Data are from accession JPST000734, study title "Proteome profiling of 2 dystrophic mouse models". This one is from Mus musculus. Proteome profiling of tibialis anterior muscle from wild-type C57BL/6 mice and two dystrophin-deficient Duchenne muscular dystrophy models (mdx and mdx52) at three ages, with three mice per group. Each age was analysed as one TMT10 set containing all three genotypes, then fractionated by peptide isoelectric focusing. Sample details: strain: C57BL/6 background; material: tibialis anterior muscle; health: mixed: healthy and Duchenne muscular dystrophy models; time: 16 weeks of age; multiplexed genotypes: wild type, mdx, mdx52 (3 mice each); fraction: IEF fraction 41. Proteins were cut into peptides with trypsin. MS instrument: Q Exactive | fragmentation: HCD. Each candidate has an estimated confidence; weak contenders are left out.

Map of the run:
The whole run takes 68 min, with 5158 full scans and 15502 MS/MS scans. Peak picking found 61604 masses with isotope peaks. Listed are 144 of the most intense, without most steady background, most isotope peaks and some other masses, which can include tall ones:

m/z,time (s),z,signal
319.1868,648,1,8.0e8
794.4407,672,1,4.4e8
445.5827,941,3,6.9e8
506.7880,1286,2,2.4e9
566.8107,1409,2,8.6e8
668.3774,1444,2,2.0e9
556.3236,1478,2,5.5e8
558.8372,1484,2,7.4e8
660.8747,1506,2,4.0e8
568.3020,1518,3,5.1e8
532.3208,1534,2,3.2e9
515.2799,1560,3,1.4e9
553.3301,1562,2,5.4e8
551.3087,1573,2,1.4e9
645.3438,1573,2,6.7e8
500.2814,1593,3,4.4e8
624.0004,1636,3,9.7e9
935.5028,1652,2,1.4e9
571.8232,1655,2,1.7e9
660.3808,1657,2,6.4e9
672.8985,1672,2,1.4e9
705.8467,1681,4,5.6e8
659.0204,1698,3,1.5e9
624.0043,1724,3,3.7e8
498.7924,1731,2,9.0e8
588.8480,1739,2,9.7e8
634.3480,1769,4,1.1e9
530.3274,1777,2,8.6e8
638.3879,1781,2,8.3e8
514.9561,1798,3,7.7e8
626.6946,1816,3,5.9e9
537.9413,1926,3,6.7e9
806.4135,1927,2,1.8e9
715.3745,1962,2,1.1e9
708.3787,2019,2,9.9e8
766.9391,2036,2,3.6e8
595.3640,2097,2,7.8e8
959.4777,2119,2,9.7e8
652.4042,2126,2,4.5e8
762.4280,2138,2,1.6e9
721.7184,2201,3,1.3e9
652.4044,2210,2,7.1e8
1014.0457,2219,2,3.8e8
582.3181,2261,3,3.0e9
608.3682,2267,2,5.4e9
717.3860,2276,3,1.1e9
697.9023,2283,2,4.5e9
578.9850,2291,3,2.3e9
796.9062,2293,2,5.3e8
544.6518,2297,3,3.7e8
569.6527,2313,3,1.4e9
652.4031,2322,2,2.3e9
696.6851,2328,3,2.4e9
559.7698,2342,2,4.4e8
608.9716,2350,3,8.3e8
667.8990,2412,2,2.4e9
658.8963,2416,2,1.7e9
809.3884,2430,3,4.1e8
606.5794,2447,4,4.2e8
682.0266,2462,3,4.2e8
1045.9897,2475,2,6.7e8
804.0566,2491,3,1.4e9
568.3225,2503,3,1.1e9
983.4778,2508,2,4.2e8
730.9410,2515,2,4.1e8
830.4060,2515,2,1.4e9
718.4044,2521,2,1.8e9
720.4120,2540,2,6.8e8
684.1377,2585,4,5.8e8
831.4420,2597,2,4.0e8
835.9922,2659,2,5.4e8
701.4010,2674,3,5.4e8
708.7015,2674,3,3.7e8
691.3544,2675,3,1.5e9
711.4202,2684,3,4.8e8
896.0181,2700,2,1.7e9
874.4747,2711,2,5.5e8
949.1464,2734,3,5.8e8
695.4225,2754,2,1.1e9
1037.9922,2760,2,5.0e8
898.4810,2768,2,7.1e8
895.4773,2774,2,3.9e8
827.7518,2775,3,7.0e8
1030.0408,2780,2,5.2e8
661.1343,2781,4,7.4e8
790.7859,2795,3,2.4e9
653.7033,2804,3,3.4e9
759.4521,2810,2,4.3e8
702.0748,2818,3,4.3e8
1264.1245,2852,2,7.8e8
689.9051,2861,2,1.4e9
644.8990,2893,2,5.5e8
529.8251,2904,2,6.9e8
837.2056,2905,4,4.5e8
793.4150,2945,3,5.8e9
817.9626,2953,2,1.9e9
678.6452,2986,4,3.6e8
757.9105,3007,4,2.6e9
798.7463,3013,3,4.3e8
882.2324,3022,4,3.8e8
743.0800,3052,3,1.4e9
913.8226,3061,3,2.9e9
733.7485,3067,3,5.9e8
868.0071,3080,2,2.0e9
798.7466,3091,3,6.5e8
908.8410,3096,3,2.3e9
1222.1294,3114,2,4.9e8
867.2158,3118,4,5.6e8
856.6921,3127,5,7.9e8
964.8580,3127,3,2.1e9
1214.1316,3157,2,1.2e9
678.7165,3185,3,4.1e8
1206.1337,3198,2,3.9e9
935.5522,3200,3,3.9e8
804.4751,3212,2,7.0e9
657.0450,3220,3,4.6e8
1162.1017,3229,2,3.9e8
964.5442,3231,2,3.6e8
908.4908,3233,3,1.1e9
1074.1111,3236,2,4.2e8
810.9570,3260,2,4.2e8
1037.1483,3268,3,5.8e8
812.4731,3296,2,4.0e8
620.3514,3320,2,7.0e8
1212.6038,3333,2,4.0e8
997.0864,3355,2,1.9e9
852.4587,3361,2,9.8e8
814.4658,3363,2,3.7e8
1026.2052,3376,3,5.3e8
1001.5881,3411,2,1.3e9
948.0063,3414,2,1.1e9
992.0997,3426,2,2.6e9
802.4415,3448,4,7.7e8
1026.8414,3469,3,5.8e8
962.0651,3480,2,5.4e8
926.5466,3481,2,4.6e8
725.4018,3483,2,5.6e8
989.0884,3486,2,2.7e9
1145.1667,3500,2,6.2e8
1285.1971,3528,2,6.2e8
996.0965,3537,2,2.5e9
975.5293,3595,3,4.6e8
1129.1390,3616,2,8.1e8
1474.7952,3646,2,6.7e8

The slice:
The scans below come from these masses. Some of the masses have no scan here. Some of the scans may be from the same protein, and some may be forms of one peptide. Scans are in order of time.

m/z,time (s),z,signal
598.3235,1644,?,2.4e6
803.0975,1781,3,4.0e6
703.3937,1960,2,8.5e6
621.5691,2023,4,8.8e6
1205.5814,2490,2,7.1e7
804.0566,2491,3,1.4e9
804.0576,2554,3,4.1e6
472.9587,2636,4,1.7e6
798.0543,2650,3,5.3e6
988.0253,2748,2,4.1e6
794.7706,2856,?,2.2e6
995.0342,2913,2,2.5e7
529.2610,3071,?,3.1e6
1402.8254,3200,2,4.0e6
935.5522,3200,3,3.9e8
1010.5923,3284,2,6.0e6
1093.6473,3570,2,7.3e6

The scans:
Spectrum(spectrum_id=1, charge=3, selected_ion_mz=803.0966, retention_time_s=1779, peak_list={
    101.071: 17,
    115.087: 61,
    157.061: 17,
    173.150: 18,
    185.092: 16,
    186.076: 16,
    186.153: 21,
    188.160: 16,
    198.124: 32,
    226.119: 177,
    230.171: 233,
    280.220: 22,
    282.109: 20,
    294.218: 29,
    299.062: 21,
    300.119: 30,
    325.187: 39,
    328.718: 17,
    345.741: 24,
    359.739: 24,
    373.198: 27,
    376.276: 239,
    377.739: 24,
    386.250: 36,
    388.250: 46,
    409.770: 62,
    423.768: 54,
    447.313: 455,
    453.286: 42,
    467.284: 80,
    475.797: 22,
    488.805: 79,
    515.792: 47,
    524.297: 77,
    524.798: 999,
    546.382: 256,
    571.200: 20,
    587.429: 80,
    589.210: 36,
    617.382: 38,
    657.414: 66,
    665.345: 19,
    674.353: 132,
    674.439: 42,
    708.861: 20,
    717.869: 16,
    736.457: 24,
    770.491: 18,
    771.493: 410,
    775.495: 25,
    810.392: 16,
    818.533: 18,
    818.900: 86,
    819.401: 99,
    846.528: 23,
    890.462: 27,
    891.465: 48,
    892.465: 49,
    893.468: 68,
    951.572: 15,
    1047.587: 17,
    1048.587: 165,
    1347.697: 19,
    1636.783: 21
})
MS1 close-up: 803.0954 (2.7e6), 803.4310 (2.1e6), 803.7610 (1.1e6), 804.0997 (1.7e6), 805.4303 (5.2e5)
Sequence: [TMT6plex]-K[TMT6plex]MGASDPSDSSDPQVAK[TMT6plex] - 0.99
Protein: Titin (Ttn, A2ASS6)
Matched peaks:
ion	m/z
y1	376.276
y2	447.313
y3	546.382
y4	674.439
y5	771.493
y5²⁺	386.250
b1	587.429
b1²⁺	294.218
b2²⁺	359.739
b3	775.495
b3²⁺	388.250
b4	846.528
b4²⁺	423.768
b5²⁺	467.284
b6	1048.587
b6²⁺	524.798
b9	1347.697
b9²⁺	674.353
b10²⁺	717.869
b12	1636.783
b12²⁺	818.900
y4-NH3	657.414
y5-NH3²⁺	377.739
b6-H2O²⁺	515.792
b9-H2O²⁺	665.345
b10-H2O²⁺	708.861
b12-NH3²⁺	810.392
a4	818.533
int PS	185.092
int PQ-CO	198.124
int PQ	226.119
int SDP-H2O	282.109
int SDP	300.119
int PQV	325.187
int PSDSSD	589.210
imm. Q	101.071
whole tag	230.171
b12²⁺ 13C	819.401

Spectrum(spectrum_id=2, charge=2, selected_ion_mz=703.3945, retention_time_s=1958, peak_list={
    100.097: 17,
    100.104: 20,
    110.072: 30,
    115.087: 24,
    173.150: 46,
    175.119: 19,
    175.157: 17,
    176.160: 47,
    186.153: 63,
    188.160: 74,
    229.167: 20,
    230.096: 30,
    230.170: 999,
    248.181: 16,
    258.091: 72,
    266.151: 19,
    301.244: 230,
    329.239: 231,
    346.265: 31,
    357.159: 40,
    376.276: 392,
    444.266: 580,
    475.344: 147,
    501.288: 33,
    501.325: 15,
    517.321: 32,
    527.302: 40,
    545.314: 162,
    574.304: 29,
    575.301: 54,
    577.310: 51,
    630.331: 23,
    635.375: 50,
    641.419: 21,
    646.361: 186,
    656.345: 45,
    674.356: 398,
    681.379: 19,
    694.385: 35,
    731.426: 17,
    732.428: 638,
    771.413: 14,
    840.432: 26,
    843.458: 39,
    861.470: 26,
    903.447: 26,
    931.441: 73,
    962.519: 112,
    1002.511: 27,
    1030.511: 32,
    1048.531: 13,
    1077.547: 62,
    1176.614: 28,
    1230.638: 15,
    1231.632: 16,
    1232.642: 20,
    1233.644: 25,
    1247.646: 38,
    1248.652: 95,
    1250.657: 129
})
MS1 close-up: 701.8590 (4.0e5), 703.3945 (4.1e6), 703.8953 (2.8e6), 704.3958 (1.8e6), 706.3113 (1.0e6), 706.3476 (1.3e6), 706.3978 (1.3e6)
Sequence: [TMT6plex]-VN[Deamidated]TEPC[Carbamidomethyl]VK[TMT6plex] - 0.99
Protein: Titin (Ttn, A2ASS6)
Matched peaks:
ion	m/z
y1	376.276
y2	475.344
y3	635.375
y4	732.428
y5	861.470
y6	962.519
y7	1077.547
b1	329.239
b2	444.266
b3	545.314
b4	674.356
b5	771.413
b6	931.441
b7	1030.511
y5-H2O	843.458
b3-H2O	527.302
b4-H2O	656.345
a1	301.244
a3	517.321
a4	646.361
a6	903.447
a7	1002.511
parent-H2O²⁺	694.385
int PC[Carbamidomethyl]-CO	230.096
int PC[Carbamidomethyl]	258.091
int PC[Carbamidomethyl]V	357.159
whole tag	230.170

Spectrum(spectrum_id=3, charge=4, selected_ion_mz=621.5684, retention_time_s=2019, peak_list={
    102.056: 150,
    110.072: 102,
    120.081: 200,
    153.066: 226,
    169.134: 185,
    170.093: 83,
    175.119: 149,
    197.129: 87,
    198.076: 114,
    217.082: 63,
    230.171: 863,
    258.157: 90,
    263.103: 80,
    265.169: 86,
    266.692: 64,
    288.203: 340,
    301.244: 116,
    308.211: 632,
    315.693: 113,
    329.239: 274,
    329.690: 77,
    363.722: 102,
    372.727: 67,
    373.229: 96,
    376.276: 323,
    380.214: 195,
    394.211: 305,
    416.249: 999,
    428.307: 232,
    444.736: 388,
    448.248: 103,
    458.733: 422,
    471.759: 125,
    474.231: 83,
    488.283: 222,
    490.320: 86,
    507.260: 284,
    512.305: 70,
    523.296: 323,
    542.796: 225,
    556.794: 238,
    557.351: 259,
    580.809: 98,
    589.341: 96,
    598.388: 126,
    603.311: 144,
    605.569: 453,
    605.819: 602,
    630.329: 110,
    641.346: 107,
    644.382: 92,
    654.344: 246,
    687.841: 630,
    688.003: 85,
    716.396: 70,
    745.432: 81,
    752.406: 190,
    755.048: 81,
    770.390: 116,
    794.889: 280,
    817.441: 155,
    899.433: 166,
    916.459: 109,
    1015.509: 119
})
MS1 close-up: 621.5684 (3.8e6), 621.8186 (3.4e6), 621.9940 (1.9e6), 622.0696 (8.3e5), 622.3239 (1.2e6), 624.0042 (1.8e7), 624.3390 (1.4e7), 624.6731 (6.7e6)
Sequence: [TMT6plex]-E[Methyl]REEEPVFDVDSEM[Oxidation]RK[TMT6plex] - 0.90
Protein: Titin (Ttn, A2ASS6)
Matched peaks:
ion	m/z
y1	376.276
y2²⁺	266.692
y5²⁺	448.248
b1	373.229
b2²⁺	265.169
b3²⁺	329.690
b4²⁺	394.211
b5	916.459
b5²⁺	458.733
b6²⁺	507.260
b7²⁺	556.794
b8²⁺	630.329
b9²⁺	687.841
b11²⁺	794.889
y5-CH4SO²⁺	416.249
b2-NH3	512.305
b3-NH3	641.346
b4-NH3	770.390
b5-NH3	899.433
parent-CH4SO⁴⁺	605.569
imm. E	102.056
imm. F	120.081
whole tag	230.171
parent-CH4SO⁴⁺ 13C	605.819

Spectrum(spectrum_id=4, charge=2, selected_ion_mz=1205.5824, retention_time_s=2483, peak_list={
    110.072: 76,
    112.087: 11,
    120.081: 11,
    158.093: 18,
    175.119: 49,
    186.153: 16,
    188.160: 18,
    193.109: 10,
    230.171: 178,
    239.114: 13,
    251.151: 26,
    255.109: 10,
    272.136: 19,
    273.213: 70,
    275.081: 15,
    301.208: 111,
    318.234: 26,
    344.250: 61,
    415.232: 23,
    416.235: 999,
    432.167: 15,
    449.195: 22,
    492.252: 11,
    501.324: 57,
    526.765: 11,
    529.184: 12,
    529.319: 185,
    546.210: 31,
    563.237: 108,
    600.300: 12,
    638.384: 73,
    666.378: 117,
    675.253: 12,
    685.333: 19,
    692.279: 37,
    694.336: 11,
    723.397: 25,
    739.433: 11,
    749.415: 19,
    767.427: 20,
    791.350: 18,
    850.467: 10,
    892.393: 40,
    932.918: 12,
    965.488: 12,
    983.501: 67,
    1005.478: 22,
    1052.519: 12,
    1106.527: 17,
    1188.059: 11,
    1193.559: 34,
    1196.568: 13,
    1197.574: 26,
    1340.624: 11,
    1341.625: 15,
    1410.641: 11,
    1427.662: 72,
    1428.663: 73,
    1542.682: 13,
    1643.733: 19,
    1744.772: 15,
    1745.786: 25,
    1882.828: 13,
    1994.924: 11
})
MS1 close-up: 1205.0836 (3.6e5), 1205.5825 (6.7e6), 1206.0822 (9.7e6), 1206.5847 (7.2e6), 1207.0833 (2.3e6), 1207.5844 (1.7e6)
Sequence: [TMT6plex]-ADIHTTDSFSTLTVENC[Carbamidomethyl]NR - 0.99
Protein: Titin (Ttn, A2ASS6)
Matched peaks:
ion	m/z
y1	175.119
y3	449.195
y4	563.237
y5	692.279
y6	791.350
y7	892.393
y8	1005.478
y9	1106.527
y10	1193.559
y11	1340.624
y12	1427.662
y13	1542.682
y14	1643.733
y15	1744.772
y17	1994.924
b1	301.208
b2	416.235
b3	529.319
b4	666.378
b5	767.427
b7	983.501
y1-NH3	158.093
y2-NH3	272.136
y3-NH3	432.167
y4-NH3	546.210
y5-NH3	675.253
y12-NH3	1410.641
y16-NH3²⁺	932.918
b5-H2O	749.415
b6-H2O	850.467
b7-H2O	965.488
b8-H2O	1052.519
b9-H2O²⁺	600.300
b11-H2O²⁺	694.336
a1	273.213
a3	501.324
a4	638.384
a5	739.433
parent-H2O²⁺	1196.568
int HT	239.114
int IH	251.151
int NC[Carbamidomethyl]	275.081
imm. H	110.072
imm. R-NH3	112.087
imm. F	120.081
whole tag	230.171
y11 13C	1341.625
y12 13C	1428.663
y15 13C	1745.786

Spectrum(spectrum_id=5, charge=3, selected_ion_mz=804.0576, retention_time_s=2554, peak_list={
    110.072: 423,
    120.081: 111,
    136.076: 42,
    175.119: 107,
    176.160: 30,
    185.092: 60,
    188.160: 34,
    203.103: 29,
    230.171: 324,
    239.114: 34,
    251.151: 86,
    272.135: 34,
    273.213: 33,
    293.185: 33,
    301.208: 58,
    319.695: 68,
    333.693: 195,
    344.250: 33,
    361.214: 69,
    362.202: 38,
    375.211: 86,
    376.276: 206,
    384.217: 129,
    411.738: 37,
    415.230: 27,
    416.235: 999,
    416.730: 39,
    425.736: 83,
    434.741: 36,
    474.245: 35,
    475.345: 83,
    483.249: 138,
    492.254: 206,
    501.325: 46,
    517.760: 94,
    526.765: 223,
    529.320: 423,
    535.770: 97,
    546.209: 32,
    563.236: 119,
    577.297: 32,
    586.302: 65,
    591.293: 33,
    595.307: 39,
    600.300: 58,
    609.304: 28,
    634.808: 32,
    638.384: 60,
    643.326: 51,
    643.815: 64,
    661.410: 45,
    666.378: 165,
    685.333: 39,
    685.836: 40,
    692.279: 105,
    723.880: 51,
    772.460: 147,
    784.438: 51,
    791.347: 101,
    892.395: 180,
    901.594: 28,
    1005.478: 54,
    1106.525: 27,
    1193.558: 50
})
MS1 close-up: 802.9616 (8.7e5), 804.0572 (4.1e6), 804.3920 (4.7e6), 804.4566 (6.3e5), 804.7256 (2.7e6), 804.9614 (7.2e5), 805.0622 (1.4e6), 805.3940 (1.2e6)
Same neutral mass as scan 4, in a different charge state. The peaks in common include that scan's y1, y4, y5, y6, y7, y8, y9 and y10.
Sequence: [TMT6plex]-ADIHTTDSFSTLTVENC[Carbamidomethyl]NR - 0.99
Protein: Titin (Ttn, A2ASS6)
Matched peaks:
ion	m/z
y1	175.119
y4	563.236
y5	692.279
y6	791.347
y7	892.395
y8	1005.478
y9	1106.525
y10	1193.558
b1	301.208
b2	416.235
b3	529.320
b4	666.378
b4²⁺	333.693
b5²⁺	384.217
b6²⁺	434.741
b7²⁺	492.254
b8²⁺	535.770
b9²⁺	609.304
y2-NH3	272.135
y4-NH3	546.209
b5-H2O²⁺	375.211
b6-H2O²⁺	425.736
b7-H2O²⁺	483.249
b8-H2O²⁺	526.765
b9-H2O²⁺	600.300
b10-H2O²⁺	643.815
a1	273.213
a3	501.325
a4	638.384
int TT-H2O	185.092
int TT	203.103
int HT	239.114
int IH	251.151
imm. H	110.072
imm. F	120.081
whole tag	230.171

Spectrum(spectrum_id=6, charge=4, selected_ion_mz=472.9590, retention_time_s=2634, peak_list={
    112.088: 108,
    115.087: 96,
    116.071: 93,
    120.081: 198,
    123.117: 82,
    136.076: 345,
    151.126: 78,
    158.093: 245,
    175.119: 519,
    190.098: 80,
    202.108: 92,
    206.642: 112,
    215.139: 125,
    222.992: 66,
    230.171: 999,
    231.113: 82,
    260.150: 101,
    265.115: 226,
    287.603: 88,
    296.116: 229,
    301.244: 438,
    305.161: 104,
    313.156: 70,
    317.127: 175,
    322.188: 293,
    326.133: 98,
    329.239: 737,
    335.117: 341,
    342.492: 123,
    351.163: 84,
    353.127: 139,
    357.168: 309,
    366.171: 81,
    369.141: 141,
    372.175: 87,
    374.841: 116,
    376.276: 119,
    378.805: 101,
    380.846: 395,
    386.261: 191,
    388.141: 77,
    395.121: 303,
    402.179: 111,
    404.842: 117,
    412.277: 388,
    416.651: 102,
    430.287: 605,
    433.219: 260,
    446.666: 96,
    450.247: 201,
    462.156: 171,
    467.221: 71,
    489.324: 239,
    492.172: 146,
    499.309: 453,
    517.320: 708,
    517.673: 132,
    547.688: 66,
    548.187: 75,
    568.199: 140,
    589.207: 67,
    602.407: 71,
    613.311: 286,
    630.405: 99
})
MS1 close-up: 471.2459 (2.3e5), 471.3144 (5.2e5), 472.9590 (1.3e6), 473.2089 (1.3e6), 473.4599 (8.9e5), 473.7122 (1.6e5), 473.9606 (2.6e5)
Sequence: [TMT6plex]-VTSLM[Oxidation]EGC[Carbamidomethyl]DYQFR, carrying a calcium ion in place of two protons (+37.947 Da) at an undetermined site - 0.90
Protein: Titin (Ttn, A2ASS6)
Matched peaks:
ion	m/z
y1	175.119
y2	322.188
y3	450.247
y4	613.311
y7²⁺	492.172
b1	329.239
b2	430.287
b3	517.320
b4	630.405
y1-NH3	158.093
y2-NH3	305.161
y3-NH3	433.219
y8-H2O²⁺	547.688
b2-H2O	412.277
b3-H2O	499.309
a1	301.244
a3	489.324
a4	602.407
imm. R-NH3	112.088
imm. F	120.081
imm. Y	136.076
whole tag	230.171
y8-H2O²⁺ 13C	548.187

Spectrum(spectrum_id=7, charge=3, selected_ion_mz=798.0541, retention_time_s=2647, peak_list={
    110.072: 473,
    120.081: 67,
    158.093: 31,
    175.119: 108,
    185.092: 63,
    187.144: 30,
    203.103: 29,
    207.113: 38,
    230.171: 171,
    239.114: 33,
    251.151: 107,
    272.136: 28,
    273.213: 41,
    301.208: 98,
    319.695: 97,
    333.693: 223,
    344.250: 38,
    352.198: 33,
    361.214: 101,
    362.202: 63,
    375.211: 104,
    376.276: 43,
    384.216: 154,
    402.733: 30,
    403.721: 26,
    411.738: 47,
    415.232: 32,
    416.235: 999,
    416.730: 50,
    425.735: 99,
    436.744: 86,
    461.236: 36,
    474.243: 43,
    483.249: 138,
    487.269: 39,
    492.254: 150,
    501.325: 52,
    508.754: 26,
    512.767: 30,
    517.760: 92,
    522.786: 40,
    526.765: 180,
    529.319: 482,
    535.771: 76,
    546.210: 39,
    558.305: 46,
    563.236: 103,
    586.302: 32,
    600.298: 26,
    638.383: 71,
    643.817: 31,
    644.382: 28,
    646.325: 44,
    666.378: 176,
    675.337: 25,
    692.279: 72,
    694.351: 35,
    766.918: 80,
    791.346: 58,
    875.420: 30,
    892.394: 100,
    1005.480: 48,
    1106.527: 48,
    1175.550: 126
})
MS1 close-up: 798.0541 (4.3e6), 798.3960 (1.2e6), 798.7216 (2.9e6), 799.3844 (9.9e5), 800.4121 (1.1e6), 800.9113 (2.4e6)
Sequence: [TMT6plex]-ADIHTT[Dehydrated]DSFSTLTVENC[Carbamidomethyl]NR - 0.35 / [TMT6plex]-ADIHT[Dehydrated]TDSFSTLTVENC[Carbamidomethyl]NR - 0.20 / [TMT6plex]-ADIHTTD[Dehydrated]SFSTLTVENC[Carbamidomethyl]NR - 0.15 / [TMT6plex]-ADIHTTDSFS[Dehydrated]TLTVENC[Carbamidomethyl]NR - 0.10
The doubt is over which residue is modified.
Protein: Titin (Ttn, A2ASS6)
Matched peaks for the first candidate:
ion	m/z
y1	175.119
y4	563.236
y5	692.279
y6	791.346
y7	892.394
y8	1005.480
y9	1106.527
b1	301.208
b2	416.235
b3	529.319
b4	666.378
b4²⁺	333.693
b5²⁺	384.216
b6²⁺	425.735
b7²⁺	483.249
b8²⁺	526.765
b9²⁺	600.298
b10²⁺	643.817
y1-NH3	158.093
y2-NH3	272.136
y4-NH3	546.210
y10-H2O	1175.550
b5-H2O²⁺	375.211
b6-H2O²⁺	416.730
b7-H2O²⁺	474.243
b8-H2O²⁺	517.760
a1	273.213
a3	501.325
a4	638.383
int TT[Dehydrated]	185.092
int HT	239.114
int IH	251.151
int IHT	352.198
imm. H	110.072
imm. F	120.081
whole tag	230.171

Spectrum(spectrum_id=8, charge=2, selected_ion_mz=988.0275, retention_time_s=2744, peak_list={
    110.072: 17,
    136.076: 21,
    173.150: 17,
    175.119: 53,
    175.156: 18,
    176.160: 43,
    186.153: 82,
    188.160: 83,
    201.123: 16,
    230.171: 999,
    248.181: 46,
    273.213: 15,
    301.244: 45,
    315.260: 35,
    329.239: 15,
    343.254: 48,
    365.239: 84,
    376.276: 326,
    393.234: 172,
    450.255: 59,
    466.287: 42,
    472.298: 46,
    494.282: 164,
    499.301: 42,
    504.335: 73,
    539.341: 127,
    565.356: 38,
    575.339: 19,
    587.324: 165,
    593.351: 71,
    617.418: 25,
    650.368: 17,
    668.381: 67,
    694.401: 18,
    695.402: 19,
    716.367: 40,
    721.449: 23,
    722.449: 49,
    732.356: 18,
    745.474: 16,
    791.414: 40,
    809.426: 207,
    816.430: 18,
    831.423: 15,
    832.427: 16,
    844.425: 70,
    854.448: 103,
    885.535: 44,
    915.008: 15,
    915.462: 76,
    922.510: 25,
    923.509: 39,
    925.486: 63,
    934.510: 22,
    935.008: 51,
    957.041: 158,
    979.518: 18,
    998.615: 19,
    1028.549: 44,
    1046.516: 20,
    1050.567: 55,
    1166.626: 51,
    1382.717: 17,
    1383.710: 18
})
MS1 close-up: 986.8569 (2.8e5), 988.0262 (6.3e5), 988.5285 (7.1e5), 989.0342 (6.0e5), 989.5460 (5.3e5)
Sequence: [TMT6plex]-YTVTDLQAGEEYK[TMT6plex] - 0.99
Protein: Titin (Ttn, A2ASS6)
Matched peaks:
ion	m/z
y1	376.276
y2	539.341
y3	668.381
y5	854.448
y6	925.486
y8	1166.626
b1	393.234
b2	494.282
b3	593.351
b4	694.401
b5	809.426
b6	922.510
b7	1050.567
y3-H2O	650.368
b3-H2O	575.339
b5-H2O	791.414
a1	365.239
a2	466.287
a3	565.356
parent-NH3²⁺	979.518
imm. Y	136.076
whole tag	230.171

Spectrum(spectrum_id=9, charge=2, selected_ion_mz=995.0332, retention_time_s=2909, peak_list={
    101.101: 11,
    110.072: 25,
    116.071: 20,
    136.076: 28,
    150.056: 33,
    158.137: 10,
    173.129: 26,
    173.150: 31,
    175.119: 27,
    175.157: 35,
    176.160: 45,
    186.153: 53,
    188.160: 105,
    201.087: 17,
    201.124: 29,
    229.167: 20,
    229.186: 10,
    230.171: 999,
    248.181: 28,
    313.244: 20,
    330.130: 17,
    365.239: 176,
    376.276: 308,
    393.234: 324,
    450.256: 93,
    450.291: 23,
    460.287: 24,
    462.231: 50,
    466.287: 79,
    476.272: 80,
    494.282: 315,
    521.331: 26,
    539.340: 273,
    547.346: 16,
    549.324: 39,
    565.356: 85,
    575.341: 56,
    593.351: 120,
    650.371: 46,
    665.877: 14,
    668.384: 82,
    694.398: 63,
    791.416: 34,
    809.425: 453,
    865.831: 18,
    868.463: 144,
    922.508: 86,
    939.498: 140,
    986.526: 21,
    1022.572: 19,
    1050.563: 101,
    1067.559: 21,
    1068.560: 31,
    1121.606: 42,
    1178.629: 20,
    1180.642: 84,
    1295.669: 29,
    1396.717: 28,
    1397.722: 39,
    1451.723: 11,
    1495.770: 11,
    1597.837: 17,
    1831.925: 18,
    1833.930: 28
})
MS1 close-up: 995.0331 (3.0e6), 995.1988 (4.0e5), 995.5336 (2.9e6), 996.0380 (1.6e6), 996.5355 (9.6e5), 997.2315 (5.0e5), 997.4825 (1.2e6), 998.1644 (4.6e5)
Relative to scan 8, this peptide measures about 14.01 Da heavier. The peaks in common include scan 8's b3, b4, b5, b6, b7, y1, y2 and y3. Shifted by that mass: scan 8's y5 to 868.463, y6 to 939.498, y8 to 1180.642.
Sequence: [TMT6plex]-YTVTDLQAGE[Methyl]EYK[TMT6plex] - 0.90
Protein: Titin (Ttn, A2ASS6)
Matched peaks:
ion	m/z
y1	376.276
y2	539.340
y3	668.384
y5	868.463
y6	939.498
y7	1067.559
y8	1180.642
y9	1295.669
y10	1396.717
b1	393.234
b2	494.282
b3	593.351
b4	694.398
b5	809.425
b6	922.508
b7	1050.563
b8	1121.606
b9	1178.629
y2-H2O	521.331
y3-H2O	650.371
b2-H2O	476.272
b3-H2O	575.341
b5-H2O	791.416
a1	365.239
a2	466.287
a3	565.356
a7	1022.572
parent-NH3²⁺	986.526
int TV-CO	173.129
int GE[Methyl]	201.087
int TV	201.124
int GE[Methyl]E	330.130
imm. Y	136.076
whole tag	230.171
y10 13C	1397.722

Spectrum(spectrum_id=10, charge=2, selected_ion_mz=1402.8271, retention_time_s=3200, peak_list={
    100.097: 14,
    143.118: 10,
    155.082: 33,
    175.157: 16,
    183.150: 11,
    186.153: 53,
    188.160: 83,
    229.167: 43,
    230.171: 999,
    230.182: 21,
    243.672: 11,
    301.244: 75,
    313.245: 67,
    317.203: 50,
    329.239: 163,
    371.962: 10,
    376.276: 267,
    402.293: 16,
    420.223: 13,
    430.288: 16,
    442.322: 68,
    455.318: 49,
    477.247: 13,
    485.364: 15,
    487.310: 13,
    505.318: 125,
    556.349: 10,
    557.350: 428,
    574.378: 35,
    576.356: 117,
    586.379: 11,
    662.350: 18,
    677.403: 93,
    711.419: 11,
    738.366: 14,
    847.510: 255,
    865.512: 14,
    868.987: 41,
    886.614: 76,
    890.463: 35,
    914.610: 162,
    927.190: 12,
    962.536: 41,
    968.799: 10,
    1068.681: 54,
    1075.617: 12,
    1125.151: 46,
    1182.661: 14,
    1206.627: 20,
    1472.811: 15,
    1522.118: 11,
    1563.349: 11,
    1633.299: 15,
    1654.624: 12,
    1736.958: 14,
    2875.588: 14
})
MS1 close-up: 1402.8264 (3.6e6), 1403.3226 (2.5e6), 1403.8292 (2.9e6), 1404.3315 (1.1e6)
Sequence: [TMT6plex]-VLDK[TMT6plex]PGPPAGPLEIN[Deamidated]GLTAEK[TMT6plex] - 0.99
Protein: Titin (Ttn, A2ASS6)
Matched peaks:
ion	m/z
y1	376.276
y2	505.318
y3	576.356
y4	677.403
y6	847.510
y7	962.536
y8	1075.617
y15	1736.958
y15²⁺	868.987
b1	329.239
b2	442.322
b3	557.350
b4	914.610
b6	1068.681
b13²⁺	865.512
y2-H2O	487.310
a1	301.244
a4	886.614
int PG	155.082
int PGPPA	420.223
int K[TMT6plex]P	455.318
int PGPPAG	477.247
int LDK[TMT6plex]	586.379
whole tag	230.171

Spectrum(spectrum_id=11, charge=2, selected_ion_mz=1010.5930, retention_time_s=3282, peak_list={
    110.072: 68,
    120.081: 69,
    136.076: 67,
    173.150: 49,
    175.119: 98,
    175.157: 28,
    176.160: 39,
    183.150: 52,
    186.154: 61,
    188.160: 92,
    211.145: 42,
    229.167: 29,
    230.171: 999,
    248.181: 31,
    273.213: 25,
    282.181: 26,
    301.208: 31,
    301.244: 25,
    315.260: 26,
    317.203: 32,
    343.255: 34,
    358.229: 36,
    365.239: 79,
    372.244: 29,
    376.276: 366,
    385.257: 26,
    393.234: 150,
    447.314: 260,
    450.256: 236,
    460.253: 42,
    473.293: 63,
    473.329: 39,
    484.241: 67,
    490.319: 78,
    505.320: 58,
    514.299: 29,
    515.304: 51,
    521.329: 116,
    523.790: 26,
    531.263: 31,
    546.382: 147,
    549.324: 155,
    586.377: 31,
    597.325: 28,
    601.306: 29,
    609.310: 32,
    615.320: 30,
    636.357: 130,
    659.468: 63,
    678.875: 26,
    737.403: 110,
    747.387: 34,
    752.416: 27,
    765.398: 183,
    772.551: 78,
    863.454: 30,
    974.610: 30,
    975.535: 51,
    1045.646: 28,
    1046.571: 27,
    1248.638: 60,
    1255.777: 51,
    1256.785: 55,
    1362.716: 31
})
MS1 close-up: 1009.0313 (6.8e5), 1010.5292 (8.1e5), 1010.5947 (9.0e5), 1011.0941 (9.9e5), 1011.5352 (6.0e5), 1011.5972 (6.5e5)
Sequence: [TMT6plex]-YGVSEPLASN[Deamidated]IIVAK[TMT6plex] - 0.98
Protein: Titin (Ttn, A2ASS6)
Matched peaks:
ion	m/z
y1	376.276
y2	447.314
y3	546.382
y4	659.468
y5	772.551
y7	974.610
y8	1045.646
y10	1255.777
b1	393.234
b2	450.256
b3	549.324
b4	636.357
b5	765.398
b7	975.535
b8	1046.571
b10	1248.638
b5-H2O	747.387
a1	365.239
a3	521.329
a5	737.403
int PL-CO	183.150
int PL	211.145
int PLA	282.181
int PLASN[Deamidated]	484.241
int PLASN[Deamidated]I	597.325
imm. Y	136.076
whole tag	230.171
y10 13C	1256.785

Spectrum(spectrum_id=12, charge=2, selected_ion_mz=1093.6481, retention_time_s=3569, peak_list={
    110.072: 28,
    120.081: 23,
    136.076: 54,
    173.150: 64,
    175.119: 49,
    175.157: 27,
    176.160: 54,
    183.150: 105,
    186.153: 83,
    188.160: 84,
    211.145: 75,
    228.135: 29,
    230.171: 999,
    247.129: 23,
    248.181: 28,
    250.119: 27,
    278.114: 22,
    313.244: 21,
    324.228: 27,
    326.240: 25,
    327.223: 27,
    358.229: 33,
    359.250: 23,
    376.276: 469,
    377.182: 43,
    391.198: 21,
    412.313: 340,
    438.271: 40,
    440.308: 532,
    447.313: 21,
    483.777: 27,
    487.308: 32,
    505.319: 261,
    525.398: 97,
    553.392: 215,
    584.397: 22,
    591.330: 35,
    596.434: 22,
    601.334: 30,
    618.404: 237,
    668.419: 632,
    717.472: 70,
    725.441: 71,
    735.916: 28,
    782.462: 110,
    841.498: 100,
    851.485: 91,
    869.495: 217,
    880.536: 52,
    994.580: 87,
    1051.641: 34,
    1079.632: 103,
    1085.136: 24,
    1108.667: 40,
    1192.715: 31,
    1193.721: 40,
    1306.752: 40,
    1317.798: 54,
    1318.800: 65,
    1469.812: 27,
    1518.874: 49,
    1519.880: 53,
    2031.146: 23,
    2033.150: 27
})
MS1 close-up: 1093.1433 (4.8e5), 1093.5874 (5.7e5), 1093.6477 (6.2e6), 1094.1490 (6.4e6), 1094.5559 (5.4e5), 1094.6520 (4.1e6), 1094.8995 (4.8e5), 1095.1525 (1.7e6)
Sequence: [TMT6plex]-PLIDGGSPIINYVIEK[TMT6plex] - 0.99
Protein: Titin (Ttn, A2ASS6)
Matched peaks:
ion	m/z
y1	376.276
y2	505.319
y3	618.404
y4	717.472
y5	880.536
y6	994.580
y9	1317.798
y12	1518.874
b1	327.223
b2	440.308
b3	553.392
b4	668.419
b5	725.441
b6	782.462
b7	869.495
b9	1079.632
b10	1192.715
b11	1306.752
b12	1469.812
y1-NH3	359.250
y2-H2O	487.308
b7-H2O	851.485
a2	412.313
a3	525.398
a7	841.498
a9	1051.641
parent-NH3²⁺	1085.136
int PI-CO	183.150
int PI	211.145
int IN	228.135
int NY-CO	250.119
int NY	278.114
int PII	324.228
int NYV	377.182
int INY	391.198
int PIIN	438.271
int PIINY	601.334
imm. Y	136.076
whole tag	230.171
b10 13C	1193.721
y9 13C	1318.800
y12 13C	1519.880

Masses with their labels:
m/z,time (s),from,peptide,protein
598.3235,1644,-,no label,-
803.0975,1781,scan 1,[TMT6plex]-K[TMT6plex]MGASDPSDSSDPQVAK[TMT6plex],Ttn
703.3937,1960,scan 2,[TMT6plex]-VN[Deamidated]TEPC[Carbamidomethyl]VK[TMT6plex],Ttn
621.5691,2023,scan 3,[TMT6plex]-E[Methyl]REEEPVFDVDSEM[Oxidation]RK[TMT6plex],Ttn
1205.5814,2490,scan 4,[TMT6plex]-ADIHTTDSFSTLTVENC[Carbamidomethyl]NR,Ttn
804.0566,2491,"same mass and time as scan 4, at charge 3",[TMT6plex]-ADIHTTDSFSTLTVENC[Carbamidomethyl]NR,Ttn
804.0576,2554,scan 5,[TMT6plex]-ADIHTTDSFSTLTVENC[Carbamidomethyl]NR,Ttn
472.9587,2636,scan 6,[TMT6plex]-VTSLM[Oxidation]EGC[Carbamidomethyl]DYQFR + a calcium ion in place of two protons (+37.947 Da) (site open),Ttn
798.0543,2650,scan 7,[TMT6plex]-ADIHTT[Dehydrated]DSFSTLTVENC[Carbamidomethyl]NR (site uncertain),Ttn
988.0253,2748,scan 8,[TMT6plex]-YTVTDLQAGEEYK[TMT6plex],Ttn
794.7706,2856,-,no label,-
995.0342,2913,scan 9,[TMT6plex]-YTVTDLQAGE[Methyl]EYK[TMT6plex],Ttn
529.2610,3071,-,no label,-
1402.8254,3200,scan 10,[TMT6plex]-VLDK[TMT6plex]PGPPAGPLEIN[Deamidated]GLTAEK[TMT6plex],Ttn
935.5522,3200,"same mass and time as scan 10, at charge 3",[TMT6plex]-VLDK[TMT6plex]PGPPAGPLEIN[Deamidated]GLTAEK[TMT6plex],Ttn
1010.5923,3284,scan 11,[TMT6plex]-YGVSEPLASN[Deamidated]IIVAK[TMT6plex],Ttn
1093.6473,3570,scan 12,[TMT6plex]-PLIDGGSPIINYVIEK[TMT6plex],Ttn

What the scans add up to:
- Scans 1, 2, 3, 4, 5, 6, 7, 8, 9, 10, 11 and 12: 9 peptides of Titin (Ttn, A2ASS6). These scans cover residues 27668-27688, 27951-27983, 29178-29193, 29526-29540, 30092-30099, 30102-30114, 30191-30209 and 31091-31103 of its 35213 residues.